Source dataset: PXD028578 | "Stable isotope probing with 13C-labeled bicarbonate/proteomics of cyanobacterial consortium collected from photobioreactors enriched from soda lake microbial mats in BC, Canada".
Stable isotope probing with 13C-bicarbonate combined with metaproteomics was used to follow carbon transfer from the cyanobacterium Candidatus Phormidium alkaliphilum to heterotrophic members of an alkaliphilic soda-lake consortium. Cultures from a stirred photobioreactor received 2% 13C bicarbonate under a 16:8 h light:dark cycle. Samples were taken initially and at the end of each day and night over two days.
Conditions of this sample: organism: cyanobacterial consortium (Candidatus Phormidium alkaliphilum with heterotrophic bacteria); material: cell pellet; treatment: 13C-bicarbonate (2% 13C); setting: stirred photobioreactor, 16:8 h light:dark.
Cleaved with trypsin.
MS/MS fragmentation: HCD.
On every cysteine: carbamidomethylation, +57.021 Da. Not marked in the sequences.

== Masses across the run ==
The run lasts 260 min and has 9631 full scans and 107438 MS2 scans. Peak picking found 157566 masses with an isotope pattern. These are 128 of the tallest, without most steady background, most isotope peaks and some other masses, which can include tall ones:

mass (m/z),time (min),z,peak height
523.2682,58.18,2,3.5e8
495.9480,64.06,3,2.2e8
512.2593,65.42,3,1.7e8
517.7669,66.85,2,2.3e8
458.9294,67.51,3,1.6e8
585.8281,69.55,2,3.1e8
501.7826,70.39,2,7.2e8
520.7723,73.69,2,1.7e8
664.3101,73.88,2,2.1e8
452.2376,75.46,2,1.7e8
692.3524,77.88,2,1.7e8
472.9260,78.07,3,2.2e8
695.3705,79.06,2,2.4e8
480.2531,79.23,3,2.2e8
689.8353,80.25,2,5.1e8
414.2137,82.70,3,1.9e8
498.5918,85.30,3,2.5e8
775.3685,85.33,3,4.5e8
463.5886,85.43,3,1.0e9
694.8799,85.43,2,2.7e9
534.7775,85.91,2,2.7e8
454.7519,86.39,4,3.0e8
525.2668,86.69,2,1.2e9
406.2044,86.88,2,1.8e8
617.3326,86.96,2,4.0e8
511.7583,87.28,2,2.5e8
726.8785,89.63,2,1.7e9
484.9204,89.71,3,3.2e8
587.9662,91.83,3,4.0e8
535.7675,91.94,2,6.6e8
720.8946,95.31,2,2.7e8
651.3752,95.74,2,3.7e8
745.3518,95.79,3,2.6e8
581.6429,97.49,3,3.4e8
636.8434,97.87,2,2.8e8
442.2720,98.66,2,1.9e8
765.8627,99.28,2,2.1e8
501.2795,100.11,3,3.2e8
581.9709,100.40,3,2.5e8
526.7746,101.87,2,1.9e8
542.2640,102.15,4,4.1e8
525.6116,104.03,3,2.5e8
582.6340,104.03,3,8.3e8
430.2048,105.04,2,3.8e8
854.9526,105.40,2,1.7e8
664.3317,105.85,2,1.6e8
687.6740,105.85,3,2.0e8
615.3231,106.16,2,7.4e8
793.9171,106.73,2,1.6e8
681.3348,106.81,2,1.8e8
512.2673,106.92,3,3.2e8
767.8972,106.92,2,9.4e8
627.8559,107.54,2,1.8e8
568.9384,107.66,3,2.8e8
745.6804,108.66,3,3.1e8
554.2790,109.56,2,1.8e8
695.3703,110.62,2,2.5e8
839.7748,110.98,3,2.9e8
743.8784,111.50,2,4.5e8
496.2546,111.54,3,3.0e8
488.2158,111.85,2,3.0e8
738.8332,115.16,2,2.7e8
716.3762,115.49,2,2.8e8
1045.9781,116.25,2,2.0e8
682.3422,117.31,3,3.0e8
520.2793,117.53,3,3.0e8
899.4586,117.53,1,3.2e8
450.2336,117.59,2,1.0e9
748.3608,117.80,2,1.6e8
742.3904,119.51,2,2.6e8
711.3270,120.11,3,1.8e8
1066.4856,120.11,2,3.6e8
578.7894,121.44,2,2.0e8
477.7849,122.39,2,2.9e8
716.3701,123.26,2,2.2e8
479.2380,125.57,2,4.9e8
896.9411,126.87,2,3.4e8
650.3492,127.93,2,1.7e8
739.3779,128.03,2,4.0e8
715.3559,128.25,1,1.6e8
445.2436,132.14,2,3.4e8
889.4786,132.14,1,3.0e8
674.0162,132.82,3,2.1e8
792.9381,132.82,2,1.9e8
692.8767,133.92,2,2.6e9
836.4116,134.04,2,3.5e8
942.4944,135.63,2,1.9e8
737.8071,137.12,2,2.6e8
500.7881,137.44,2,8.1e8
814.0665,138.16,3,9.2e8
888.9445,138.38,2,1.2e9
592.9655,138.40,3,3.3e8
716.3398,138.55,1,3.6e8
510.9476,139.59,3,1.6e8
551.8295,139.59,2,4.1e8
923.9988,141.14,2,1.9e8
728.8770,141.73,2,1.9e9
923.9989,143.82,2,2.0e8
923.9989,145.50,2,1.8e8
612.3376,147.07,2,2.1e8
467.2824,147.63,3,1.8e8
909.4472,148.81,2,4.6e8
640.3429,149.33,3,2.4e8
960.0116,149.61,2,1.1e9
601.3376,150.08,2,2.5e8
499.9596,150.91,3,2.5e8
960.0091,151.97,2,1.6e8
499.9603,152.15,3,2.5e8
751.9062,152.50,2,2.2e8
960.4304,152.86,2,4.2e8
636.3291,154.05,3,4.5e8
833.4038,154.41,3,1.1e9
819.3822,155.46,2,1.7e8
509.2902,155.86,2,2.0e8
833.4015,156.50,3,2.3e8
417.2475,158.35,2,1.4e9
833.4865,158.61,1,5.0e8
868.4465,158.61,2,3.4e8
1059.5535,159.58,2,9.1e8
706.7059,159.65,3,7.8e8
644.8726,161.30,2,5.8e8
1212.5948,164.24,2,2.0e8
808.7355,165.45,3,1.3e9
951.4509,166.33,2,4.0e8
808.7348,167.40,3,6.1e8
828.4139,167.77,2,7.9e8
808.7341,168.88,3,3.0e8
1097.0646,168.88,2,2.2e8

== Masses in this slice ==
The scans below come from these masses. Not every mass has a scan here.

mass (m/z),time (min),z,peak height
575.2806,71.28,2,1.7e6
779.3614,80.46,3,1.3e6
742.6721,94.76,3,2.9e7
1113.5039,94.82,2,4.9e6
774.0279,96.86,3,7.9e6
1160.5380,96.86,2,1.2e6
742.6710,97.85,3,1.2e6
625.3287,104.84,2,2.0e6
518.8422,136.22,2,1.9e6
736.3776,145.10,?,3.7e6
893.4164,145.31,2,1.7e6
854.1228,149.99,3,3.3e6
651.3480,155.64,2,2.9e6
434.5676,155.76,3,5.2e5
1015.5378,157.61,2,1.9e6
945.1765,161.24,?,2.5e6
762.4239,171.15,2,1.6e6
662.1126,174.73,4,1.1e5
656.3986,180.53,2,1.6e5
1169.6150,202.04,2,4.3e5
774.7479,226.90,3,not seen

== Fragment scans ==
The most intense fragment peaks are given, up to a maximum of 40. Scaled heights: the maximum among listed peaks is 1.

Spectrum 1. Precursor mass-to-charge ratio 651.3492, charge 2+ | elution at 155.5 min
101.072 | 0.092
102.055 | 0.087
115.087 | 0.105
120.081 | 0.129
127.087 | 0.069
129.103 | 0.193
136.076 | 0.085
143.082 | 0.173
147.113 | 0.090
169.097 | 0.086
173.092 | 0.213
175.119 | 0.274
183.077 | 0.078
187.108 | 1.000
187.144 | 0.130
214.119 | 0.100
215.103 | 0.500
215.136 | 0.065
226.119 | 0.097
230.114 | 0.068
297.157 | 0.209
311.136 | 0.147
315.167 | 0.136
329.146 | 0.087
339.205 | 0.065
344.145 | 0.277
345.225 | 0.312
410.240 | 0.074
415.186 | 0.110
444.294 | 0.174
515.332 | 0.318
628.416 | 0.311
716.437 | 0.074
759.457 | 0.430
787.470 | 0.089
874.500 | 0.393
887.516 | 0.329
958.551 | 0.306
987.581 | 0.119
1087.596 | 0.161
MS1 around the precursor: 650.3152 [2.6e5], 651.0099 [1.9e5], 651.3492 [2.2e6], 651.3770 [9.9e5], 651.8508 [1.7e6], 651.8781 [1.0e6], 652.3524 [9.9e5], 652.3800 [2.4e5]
Explained peaks:
- y1 +R, 175.119
- y3 +GI, 345.225
- y4 +V, 444.294
- y5 +A, 515.332
- y6 +L, 628.416
- y7 +M, 759.457
- y8 +Q, 887.516
- y9 +A, 958.551
- y10 +E, 1087.596
- b2 +DV, 215.103
- b3 +E, 344.145
- b4 +A, 415.186
- a2, 187.108
- int. EAQ-H2O, 311.136
- int. EAQ, 329.146
- immonium Q, 101.072
- immonium E, 102.055
Suggested sequence: DVEAQMLAVGIR, 99%
Apparently also in the isolation window: AAATISANAATIVK (2+), giving b2 143.082, y1 147.113, b3 214.119, b4 315.167, y7 716.437, y8 787.470, y9 874.500, y10 987.581

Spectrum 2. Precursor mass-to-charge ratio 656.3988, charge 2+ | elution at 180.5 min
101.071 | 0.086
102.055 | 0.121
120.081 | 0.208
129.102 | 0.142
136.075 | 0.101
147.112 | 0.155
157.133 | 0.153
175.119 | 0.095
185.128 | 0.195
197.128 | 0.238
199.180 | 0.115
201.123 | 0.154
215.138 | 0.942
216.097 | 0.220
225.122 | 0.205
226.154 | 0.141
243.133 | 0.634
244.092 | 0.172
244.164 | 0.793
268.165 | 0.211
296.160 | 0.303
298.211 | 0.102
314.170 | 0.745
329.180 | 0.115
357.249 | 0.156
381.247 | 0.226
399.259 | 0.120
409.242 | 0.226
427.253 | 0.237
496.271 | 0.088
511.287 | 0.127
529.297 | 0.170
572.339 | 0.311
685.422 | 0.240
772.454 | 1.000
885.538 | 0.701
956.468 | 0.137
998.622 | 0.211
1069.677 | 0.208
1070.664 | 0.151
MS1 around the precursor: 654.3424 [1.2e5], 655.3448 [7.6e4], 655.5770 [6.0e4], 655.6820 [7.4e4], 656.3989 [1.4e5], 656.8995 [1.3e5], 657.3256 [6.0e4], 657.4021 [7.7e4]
Explained peaks:
- y1 +K, 147.112
- y2 +P, 244.164
- y3 +L, 357.249
- y5 +SQ, 572.339
- y6 +L, 685.422
- y7 +S, 772.454
- y8 +L, 885.538
- y9 +L, 998.622
- b2 +EL, 243.133
- b3 +A, 314.170
- b4 +L, 427.253
- y1-H2O, 129.102
- y2-H2O, 226.154
- b2-H2O, 225.122
- b3-H2O, 296.160
- b4-H2O, 409.242
- a1, 102.055
- a2, 215.138
- a4, 399.259
- int. LA-CO, 157.133
- int. LA, 185.128
- int. LS, 201.123
- int. SQ, 216.097
- int. LAL, 298.211
- int. LSQ, 329.180
- immonium Q, 101.071
Suggested sequence: ELALLSLSQLPK, 99%

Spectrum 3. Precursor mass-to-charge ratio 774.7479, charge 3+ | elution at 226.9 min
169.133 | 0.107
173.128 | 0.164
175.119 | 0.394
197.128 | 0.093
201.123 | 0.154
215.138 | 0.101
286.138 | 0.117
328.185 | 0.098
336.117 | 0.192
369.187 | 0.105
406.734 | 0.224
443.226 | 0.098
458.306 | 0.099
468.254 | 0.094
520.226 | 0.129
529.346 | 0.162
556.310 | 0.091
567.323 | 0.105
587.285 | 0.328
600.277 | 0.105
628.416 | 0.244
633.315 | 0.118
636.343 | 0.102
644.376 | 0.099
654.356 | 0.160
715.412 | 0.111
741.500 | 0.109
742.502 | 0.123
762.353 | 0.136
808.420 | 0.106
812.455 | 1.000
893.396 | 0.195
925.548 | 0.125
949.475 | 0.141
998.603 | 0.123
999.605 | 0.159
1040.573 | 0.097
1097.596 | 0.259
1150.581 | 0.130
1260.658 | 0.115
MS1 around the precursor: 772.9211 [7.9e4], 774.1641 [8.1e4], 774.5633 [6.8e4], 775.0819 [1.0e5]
Explained peaks:
- y1 +R, 175.119
- y5, 644.376
- y6 +A, 715.412
- y7 +P, 812.455
- y7 2+, 406.734
- y8 +L, 925.548
- y9 +D, 1040.573
- y10 +G, 1097.596
- y11 +Y, 1260.658
- b9, 949.475
- int. GDL, 286.138
- int. YGD, 336.117
Suggested sequence: VATQYLMAALYGDLPAEQLVR, 90%

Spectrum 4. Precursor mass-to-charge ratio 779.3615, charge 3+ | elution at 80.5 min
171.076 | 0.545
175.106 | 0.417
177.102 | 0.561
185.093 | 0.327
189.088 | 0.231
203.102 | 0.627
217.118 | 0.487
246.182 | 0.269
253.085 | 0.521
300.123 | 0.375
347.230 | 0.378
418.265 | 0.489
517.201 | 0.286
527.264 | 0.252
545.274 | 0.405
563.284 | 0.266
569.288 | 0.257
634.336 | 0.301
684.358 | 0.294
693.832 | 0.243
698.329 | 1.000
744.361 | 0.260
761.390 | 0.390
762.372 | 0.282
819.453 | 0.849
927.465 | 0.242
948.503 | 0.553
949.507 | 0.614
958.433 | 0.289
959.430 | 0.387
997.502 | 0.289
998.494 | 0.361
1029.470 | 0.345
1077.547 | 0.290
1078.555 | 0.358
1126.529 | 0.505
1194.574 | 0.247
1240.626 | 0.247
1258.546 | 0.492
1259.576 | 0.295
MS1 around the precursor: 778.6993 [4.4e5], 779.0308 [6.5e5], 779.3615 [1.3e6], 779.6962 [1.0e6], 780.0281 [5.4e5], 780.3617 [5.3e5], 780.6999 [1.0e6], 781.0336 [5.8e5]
Explained peaks:
- y6, 698.329
- y11, 1258.546
- y12 2+ +K, 693.832
- b2 +TT, 203.102
- b14 2+, 762.372
- b2-H2O, 185.093
- a2, 175.106
Suggested sequence: TTSTSNQMVKPYQGDPQM[Oxidation]GHL, 90%

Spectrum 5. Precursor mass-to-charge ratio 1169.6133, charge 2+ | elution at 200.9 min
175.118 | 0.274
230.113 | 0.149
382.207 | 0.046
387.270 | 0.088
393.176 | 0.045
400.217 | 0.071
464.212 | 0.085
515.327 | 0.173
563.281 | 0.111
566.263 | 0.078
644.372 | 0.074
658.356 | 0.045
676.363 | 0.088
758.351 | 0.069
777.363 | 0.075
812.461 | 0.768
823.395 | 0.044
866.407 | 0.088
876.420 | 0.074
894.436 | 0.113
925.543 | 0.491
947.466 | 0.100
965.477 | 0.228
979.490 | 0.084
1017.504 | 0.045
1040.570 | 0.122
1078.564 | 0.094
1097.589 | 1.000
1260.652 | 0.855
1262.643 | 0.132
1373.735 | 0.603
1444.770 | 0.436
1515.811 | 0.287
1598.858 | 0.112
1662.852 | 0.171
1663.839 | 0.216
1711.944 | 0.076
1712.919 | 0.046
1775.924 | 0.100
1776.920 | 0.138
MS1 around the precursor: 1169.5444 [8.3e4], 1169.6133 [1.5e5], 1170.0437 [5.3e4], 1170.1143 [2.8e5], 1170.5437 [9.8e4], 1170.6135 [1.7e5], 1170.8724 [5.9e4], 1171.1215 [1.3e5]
Relative to scan 3, the neutral mass is about 15.99 Da heavier. The peaks in common include that scan's y1, y5, y7, y8, y9, y10 and y11. Shifted by that mass: that scan's b9 to 965.477.
Explained peaks:
- y1 +R, 175.118
- y3 +LV, 387.270
- y4 +Q, 515.327
- y5 +E, 644.372
- y7 +PA, 812.461
- y8 +L, 925.543
- y9 +D, 1040.570
- y10 +G, 1097.589
- y11 +Y, 1260.652
- y12 +L, 1373.735
- y13 +A, 1444.770
- y14 +A, 1515.811
- y15 +M[Oxidation], 1662.852
- y16 +L, 1775.924
- b4, 400.217
- b5 +Y, 563.281
- b6 +L, 676.363
- b7 +M[Oxidation], 823.395
- b8 +A, 894.436
- b9 +A, 965.477
- b10 +L, 1078.564
- y15-CH4SO, 1598.858
- b4-H2O, 382.207
- b6-H2O, 658.356
- b8-H2O, 876.420
- b9-H2O, 947.466
- int. TQ, 230.113
- int. TQY, 393.176
- int. ATQY, 464.212
- y16 isotope, 1776.920
Suggested sequence: VATQYLM[Oxidation]AALYGDLPAEQLVR, 99%

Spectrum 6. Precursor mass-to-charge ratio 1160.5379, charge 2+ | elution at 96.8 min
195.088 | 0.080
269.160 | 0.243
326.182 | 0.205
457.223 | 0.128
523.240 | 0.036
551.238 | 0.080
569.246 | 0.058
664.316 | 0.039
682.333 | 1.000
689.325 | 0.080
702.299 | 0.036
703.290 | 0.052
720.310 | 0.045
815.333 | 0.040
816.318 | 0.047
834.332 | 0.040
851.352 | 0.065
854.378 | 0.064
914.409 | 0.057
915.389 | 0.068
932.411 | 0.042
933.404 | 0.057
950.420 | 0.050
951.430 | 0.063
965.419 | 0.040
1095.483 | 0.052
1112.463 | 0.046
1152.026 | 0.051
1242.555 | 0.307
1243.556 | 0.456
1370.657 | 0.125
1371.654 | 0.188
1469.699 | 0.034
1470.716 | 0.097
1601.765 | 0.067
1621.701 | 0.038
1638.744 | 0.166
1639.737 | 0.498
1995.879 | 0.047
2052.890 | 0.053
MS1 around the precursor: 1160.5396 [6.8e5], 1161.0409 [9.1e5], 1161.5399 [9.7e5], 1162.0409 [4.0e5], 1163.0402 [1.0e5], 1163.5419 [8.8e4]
Explained peaks:
- y2 +HL, 269.160
- y3 +G, 326.182
- y4 +M, 457.223
- y6 +PQ, 682.333
- y8 +GD, 854.378
- y11 +PYQ, 1242.555
- y12 +K, 1370.657
- y13 +V, 1469.699
- b7, 720.310
- b8 +M, 851.352
- b9 +V, 950.420
- b15, 1638.744
- y9-NH3, 965.419
- b7-H2O, 702.299
- b7-NH3, 703.290
- b8-NH3, 834.332
- b9-H2O, 932.411
- b9-NH3, 933.404
- b15-NH3, 1621.701
- p-NH3 2+, 1152.026
- int. GH, 195.088
- int. PQMGH, 551.238
- y11 isotope, 1243.556
- y12 isotope, 1371.654
Suggested sequence: TTSTSNQMVKPYQGDPQMGHL, 90%

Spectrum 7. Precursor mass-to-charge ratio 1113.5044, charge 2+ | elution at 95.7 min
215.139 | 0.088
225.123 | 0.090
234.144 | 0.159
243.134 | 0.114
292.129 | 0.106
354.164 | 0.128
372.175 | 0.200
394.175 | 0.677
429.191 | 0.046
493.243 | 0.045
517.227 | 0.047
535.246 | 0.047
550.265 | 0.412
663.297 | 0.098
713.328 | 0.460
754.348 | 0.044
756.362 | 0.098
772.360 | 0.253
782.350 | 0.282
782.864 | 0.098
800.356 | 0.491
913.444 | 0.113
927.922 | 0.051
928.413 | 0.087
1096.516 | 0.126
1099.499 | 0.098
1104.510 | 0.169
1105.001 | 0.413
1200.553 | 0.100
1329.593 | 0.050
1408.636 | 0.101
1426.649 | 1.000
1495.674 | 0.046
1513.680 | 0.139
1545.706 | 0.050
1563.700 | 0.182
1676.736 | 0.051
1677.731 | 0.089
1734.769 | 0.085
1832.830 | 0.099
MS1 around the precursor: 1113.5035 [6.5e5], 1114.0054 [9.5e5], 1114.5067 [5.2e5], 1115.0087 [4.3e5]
Explained peaks:
- y2 +SK, 234.144
- y3 +C, 394.175
- y4 +V, 493.243
- y5 +G, 550.265
- y6 +Y, 713.328
- y8 +TV, 913.444
- y10 +GE, 1099.499
- y11 +T, 1200.553
- y12 +E, 1329.593
- y13 +P, 1426.649
- y14 +H, 1563.700
- y14 2+, 782.350
- y16 2+ +YQ, 927.922
- b2 +EL, 243.134
- b3 +E, 372.175
- b5 +YQ, 663.297
- b6 +H, 800.356
- b13, 1513.680
- b14 +Y, 1676.736
- b16 +GV, 1832.830
- y13-H2O, 1408.636
- y14-H2O, 1545.706
- b2-H2O, 225.123
- b3-H2O, 354.164
- b4-H2O, 517.227
- b13-H2O, 1495.674
- a2, 215.139
- a6, 772.360
- int. YQ, 292.129
- int. YQH, 429.191
- b14 isotope, 1677.731
Suggested sequence: ELEYQHPETGETVYGVCSK, 99%

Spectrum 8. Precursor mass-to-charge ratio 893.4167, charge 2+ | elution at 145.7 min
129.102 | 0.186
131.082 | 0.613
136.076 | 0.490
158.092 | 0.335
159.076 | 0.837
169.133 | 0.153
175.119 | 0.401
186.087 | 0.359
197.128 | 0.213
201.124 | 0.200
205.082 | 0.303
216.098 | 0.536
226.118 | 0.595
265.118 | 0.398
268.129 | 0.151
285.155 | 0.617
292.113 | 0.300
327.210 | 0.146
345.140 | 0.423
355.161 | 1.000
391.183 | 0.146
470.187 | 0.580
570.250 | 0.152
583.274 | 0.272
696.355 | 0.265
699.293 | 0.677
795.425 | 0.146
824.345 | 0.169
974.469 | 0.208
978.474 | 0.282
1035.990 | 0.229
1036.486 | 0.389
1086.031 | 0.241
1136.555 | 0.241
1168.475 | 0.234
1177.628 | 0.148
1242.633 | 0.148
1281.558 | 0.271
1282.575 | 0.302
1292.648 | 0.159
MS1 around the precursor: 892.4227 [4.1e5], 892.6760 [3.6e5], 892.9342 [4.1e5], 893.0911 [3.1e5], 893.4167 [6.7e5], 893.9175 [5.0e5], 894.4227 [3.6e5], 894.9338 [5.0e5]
Explained peaks:
- y2 +AD, 205.082
- y3 +S, 292.113
- y4 +V, 391.183
- b2 +SQ, 216.098
- b3 +E, 345.140
- b5 +PQ, 570.250
- b6 +E, 699.293
- b10, 1168.475
- b11 +L, 1281.558
- int. QEP, 355.161
- int. PQED, 470.187
- int. PQEDL, 583.274
- int. PQEDLL, 696.355
Suggested sequence: SQEPQEPQEDLLVSAD picked at isotope +1, 99%

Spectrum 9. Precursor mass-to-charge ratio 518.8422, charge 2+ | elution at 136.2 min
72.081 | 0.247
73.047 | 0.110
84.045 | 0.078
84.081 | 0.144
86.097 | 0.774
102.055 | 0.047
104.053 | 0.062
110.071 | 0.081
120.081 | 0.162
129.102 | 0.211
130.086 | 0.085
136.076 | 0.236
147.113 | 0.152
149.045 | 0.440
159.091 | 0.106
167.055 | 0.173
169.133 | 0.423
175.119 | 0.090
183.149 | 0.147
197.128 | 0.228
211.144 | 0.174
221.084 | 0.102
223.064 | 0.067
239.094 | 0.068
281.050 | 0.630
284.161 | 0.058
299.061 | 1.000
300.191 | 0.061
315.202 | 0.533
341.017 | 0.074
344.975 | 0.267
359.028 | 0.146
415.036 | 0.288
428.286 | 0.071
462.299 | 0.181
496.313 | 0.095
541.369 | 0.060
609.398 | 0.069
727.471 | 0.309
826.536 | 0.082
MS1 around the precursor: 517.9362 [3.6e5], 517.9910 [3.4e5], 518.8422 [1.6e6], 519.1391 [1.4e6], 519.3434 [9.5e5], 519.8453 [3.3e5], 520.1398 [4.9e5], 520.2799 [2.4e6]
Explained peaks:
- y1 +K, 147.113
- y3 +PA, 315.202
- y4 +I, 428.286
- y5 +L, 541.369
- y7 +SV, 727.471
- y8 +V, 826.536
- y9 2+ +P, 462.299
- b2 +IP, 211.144
- b5 +VSV, 496.313
- b6 +L, 609.398
- y1-H2O, 129.102
- y1-NH3, 130.086
- a2, 183.149
- int. PVS, 284.161
- int. SVL, 300.191
- immonium V, 72.081
- immonium K-NH3, 84.081
- immonium L/I, 86.097
Suggested sequence: IPVSVLIPAK, 99%

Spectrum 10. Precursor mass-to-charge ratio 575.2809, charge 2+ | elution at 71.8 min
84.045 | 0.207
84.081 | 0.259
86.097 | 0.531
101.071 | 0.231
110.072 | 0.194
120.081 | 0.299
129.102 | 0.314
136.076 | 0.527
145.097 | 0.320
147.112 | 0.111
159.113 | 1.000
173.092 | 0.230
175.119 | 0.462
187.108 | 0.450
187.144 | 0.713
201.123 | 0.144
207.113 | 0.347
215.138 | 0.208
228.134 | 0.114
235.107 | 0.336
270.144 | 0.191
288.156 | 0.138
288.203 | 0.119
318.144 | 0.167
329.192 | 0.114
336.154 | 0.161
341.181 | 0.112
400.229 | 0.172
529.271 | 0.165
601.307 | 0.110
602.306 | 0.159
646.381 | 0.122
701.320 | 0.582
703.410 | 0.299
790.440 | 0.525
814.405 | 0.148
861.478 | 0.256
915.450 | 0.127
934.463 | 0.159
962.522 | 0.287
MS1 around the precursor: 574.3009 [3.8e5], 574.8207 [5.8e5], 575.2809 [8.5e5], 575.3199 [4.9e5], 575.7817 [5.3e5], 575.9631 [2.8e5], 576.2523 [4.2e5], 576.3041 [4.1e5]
Explained peaks:
- y1 +R, 175.119
- y3 +PG, 329.192
- y4 +A, 400.229
- y5 +E, 529.271
- y7 +GD, 701.320
- y8 +L, 814.405
- y9 +T, 915.450
- b2 +YA, 235.107
- b3 +T, 336.154
- b3-H2O, 318.144
- a2, 207.113
- immonium E-H2O, 84.045
- immonium L/I, 86.097
- immonium Y, 136.076
Suggested sequence: YATLGDEAPGR, 99%

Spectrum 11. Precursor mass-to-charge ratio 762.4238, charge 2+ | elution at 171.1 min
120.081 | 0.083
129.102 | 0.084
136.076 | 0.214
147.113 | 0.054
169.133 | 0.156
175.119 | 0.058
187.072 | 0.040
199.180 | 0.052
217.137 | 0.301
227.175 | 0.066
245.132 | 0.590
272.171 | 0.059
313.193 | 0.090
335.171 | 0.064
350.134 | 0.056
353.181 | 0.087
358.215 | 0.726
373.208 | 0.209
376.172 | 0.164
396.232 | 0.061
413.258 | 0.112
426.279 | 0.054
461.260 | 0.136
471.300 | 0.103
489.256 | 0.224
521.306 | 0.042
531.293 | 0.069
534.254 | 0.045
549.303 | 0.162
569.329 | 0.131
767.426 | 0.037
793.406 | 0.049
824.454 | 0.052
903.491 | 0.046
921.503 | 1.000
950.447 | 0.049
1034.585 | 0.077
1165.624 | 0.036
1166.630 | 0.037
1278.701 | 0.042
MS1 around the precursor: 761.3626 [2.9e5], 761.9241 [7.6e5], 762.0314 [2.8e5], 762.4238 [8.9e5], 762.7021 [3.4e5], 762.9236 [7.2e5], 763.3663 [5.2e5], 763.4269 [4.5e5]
Explained peaks:
- y1 +K, 147.113
- y3 +PE, 373.208
- y5 +PV, 569.329
- y7 +PT, 767.426
- y8 +G, 824.454
- y9 +P, 921.503
- y9 2+, 461.260
- y10 +I, 1034.585
- y11 +M, 1165.624
- y12 +L, 1278.701
- b2 +LM, 245.132
- b3 +L, 358.215
- b4 +M, 489.256
- y1-H2O, 129.102
- y9-H2O, 903.491
- a2, 217.137
- int. PGPT, 353.181
- int. MLM, 376.172
- int. PGPTPV, 549.303
- y11 isotope, 1166.630
Suggested sequence: LMLMIPGPTPVPEK picked at isotope +1, 99%

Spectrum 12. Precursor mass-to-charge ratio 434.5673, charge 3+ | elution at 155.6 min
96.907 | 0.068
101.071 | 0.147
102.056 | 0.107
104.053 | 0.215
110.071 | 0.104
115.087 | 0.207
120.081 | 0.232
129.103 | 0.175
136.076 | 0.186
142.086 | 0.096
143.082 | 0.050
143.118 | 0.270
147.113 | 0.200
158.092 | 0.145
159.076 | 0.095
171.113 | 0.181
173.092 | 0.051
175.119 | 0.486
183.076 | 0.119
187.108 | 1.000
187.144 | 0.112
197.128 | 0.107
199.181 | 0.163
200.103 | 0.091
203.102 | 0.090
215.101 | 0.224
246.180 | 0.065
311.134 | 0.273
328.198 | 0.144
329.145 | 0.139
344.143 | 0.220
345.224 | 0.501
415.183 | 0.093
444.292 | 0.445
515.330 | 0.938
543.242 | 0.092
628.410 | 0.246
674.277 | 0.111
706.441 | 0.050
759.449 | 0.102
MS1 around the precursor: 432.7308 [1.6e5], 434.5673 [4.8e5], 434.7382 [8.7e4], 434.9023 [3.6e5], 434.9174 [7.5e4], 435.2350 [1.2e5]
Same neutral mass as scan 1, at another charge and at about the same time. Shared peaks include that scan's b3, b4, y1, y3, y4, y5, y6 and y7.
Explained peaks:
- y1 +R, 175.119
- y3 +GI, 345.224
- y4 +V, 444.292
- y5 +A, 515.330
- y6 +L, 628.410
- y7 +M, 759.449
- b2 +DV, 215.101
- b3 +E, 344.143
- b4 +A, 415.183
- b5 +Q, 543.242
- b6 +M, 674.277
- y1-NH3, 158.092
- y3-NH3, 328.198
- a2, 187.108
- int. AV-CO, 143.118
- int. AV, 171.113
- int. AQ, 200.103
- int. EAQ-H2O, 311.134
- int. EAQ, 329.145
- immonium Q, 101.071
- immonium E, 102.056
- immonium M, 104.053
Suggested sequence: DVEAQMLAVGIR, 99%

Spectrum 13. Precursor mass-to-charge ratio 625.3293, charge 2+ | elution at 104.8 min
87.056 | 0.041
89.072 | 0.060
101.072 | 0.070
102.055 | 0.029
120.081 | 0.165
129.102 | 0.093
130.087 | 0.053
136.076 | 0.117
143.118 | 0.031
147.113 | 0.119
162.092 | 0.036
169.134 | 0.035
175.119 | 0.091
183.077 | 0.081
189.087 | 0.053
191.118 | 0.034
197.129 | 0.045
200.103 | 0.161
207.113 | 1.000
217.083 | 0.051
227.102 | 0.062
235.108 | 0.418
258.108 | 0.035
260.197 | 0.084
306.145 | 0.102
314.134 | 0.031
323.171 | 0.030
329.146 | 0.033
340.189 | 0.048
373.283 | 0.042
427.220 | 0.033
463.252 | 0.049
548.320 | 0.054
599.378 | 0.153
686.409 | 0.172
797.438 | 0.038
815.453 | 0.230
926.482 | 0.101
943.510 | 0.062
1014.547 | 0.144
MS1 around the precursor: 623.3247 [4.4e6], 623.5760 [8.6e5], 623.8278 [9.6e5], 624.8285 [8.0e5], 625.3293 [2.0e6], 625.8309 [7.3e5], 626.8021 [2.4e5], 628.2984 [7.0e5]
Explained peaks:
- y1 +K, 147.113
- y2 +L, 260.197
- y3 +I, 373.283
- y5 +PE, 599.378
- y6 +S, 686.409
- y7 +E, 815.453
- y8 +Q, 943.510
- y9 +A, 1014.547
- b2 +SF, 235.108
- b3 +A, 306.145
- y1-H2O, 129.102
- y1-NH3, 130.087
- y7-H2O, 797.438
- y8-NH3, 926.482
- y8-H2O 2+, 463.252
- a2, 207.113
- int. ES-CO, 189.087
- int. AQ, 200.103
- int. ES, 217.083
- int. PE, 227.102
- int. QE, 258.108
- int. ESP, 314.134
- int. AQE, 329.146
- int. PEI, 340.189
- int. SPEI, 427.220
- immonium Q, 101.072
- immonium E, 102.055
- immonium F, 120.081
Suggested sequence: SFAQESPEILK picked at isotope +1, 99%

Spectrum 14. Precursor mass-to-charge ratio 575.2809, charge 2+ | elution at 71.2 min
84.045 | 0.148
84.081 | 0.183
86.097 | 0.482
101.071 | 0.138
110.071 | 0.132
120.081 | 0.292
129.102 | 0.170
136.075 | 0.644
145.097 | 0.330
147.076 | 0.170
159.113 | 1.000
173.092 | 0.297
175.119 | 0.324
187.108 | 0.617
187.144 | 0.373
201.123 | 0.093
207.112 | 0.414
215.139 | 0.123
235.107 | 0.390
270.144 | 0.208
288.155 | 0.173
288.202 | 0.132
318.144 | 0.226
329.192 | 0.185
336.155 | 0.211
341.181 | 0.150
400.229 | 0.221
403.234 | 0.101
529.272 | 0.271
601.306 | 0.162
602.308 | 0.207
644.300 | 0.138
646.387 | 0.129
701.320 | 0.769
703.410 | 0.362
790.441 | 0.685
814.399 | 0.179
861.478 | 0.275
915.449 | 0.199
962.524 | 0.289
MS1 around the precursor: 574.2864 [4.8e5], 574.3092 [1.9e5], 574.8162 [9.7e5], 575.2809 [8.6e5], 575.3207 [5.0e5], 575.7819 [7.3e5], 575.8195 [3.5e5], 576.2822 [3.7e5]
The same precursor as scan 10. Recurring here: that scan's b3, y1, y3, y4, y5, y7, y8 and y9.
Explained peaks:
- y1 +R, 175.119
- y3 +PG, 329.192
- y4 +A, 400.229
- y5 +E, 529.272
- y6 +D, 644.300
- y7 +G, 701.320
- y8 +L, 814.399
- y9 +T, 915.449
- b2 +YA, 235.107
- b3 +T, 336.155
- b3-H2O, 318.144
- a2, 207.112
- int. AT-CO, 145.097
- int. AT, 173.092
- int. TL-CO, 187.144
- int. TL, 215.139
- immonium E-H2O, 84.045
- immonium L/I, 86.097
- immonium Y, 136.075
Suggested sequence: YATLGDEAPGR, 99%

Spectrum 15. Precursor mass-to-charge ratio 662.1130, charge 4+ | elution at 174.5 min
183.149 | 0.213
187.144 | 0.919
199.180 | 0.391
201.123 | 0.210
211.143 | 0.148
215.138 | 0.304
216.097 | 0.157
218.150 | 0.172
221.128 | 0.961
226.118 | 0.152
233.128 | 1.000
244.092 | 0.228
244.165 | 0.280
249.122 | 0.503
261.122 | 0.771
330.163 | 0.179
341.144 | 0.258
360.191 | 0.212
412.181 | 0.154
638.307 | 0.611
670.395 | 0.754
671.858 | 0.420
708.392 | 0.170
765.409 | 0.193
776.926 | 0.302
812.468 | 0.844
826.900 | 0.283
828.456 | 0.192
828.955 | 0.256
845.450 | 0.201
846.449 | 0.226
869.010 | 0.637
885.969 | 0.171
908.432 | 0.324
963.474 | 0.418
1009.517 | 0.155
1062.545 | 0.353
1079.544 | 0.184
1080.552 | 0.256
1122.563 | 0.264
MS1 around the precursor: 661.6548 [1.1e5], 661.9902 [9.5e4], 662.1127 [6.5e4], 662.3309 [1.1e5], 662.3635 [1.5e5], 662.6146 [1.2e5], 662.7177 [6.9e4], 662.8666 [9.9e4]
Explained peaks: none made
Suggested sequence: not identified

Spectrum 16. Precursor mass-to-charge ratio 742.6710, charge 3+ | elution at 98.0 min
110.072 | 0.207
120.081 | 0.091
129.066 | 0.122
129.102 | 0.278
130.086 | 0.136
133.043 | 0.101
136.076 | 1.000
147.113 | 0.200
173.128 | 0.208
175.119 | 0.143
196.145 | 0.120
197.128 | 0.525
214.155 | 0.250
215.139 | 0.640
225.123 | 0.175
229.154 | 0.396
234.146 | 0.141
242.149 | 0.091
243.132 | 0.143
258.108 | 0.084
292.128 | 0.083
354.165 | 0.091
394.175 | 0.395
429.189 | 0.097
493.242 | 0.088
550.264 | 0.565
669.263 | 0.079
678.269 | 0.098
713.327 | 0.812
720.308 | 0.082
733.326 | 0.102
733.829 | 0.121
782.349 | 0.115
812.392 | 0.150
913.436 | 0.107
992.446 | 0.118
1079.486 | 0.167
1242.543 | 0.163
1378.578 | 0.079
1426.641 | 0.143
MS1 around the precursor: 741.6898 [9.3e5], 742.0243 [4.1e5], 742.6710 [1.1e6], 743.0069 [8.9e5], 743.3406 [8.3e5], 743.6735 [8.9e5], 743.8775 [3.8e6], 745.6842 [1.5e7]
The same neutral mass as scan 7, at another charge, but 2 min later. The peaks in common include that scan's y2, y3, y4, y5, y6, y8, y13 and y14 2+.
Explained peaks:
- y1 +K, 147.113
- y2 +S, 234.146
- y3 +C, 394.175
- y4 +V, 493.242
- y5 +G, 550.264
- y6 +Y, 713.327
- y7 +V, 812.392
- y8 +T, 913.436
- y13, 1426.641
- y14 2+ +H, 782.349
- y17 2+ +EYQ, 992.446
- b2 +EL, 243.132
- y1-H2O, 129.102
- y1-NH3, 130.086
- b2-H2O, 225.123
- b3-H2O, 354.165
- a2, 215.139
- int. YQ, 292.128
- int. YQH, 429.189
- immonium H, 110.072
- immonium C(cam), 133.043
- immonium Y, 136.076
Suggested sequence: ELEYQHPETGETVYGVCSK, 99%

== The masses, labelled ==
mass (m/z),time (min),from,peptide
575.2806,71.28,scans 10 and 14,YATLGDEAPGR
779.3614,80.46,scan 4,TTSTSNQMVKPYQGDPQM[Oxidation]GHL
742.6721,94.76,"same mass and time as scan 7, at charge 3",ELEYQHPETGETVYGVCSK
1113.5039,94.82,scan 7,ELEYQHPETGETVYGVCSK
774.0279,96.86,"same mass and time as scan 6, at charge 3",TTSTSNQMVKPYQGDPQMGHL
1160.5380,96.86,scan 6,TTSTSNQMVKPYQGDPQMGHL
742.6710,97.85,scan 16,ELEYQHPETGETVYGVCSK
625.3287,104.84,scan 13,SFAQESPEILK picked at isotope +1
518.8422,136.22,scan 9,IPVSVLIPAK
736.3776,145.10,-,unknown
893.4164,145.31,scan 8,SQEPQEPQEDLLVSAD picked at isotope +1
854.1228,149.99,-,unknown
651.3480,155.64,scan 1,DVEAQMLAVGIR
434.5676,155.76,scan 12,DVEAQMLAVGIR
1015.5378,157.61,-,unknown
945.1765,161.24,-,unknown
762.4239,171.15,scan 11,LMLMIPGPTPVPEK picked at isotope +1
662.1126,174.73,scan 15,unknown
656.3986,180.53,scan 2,ELALLSLSQLPK
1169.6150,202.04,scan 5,VATQYLM[Oxidation]AALYGDLPAEQLVR
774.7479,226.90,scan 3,VATQYLMAALYGDLPAEQLVR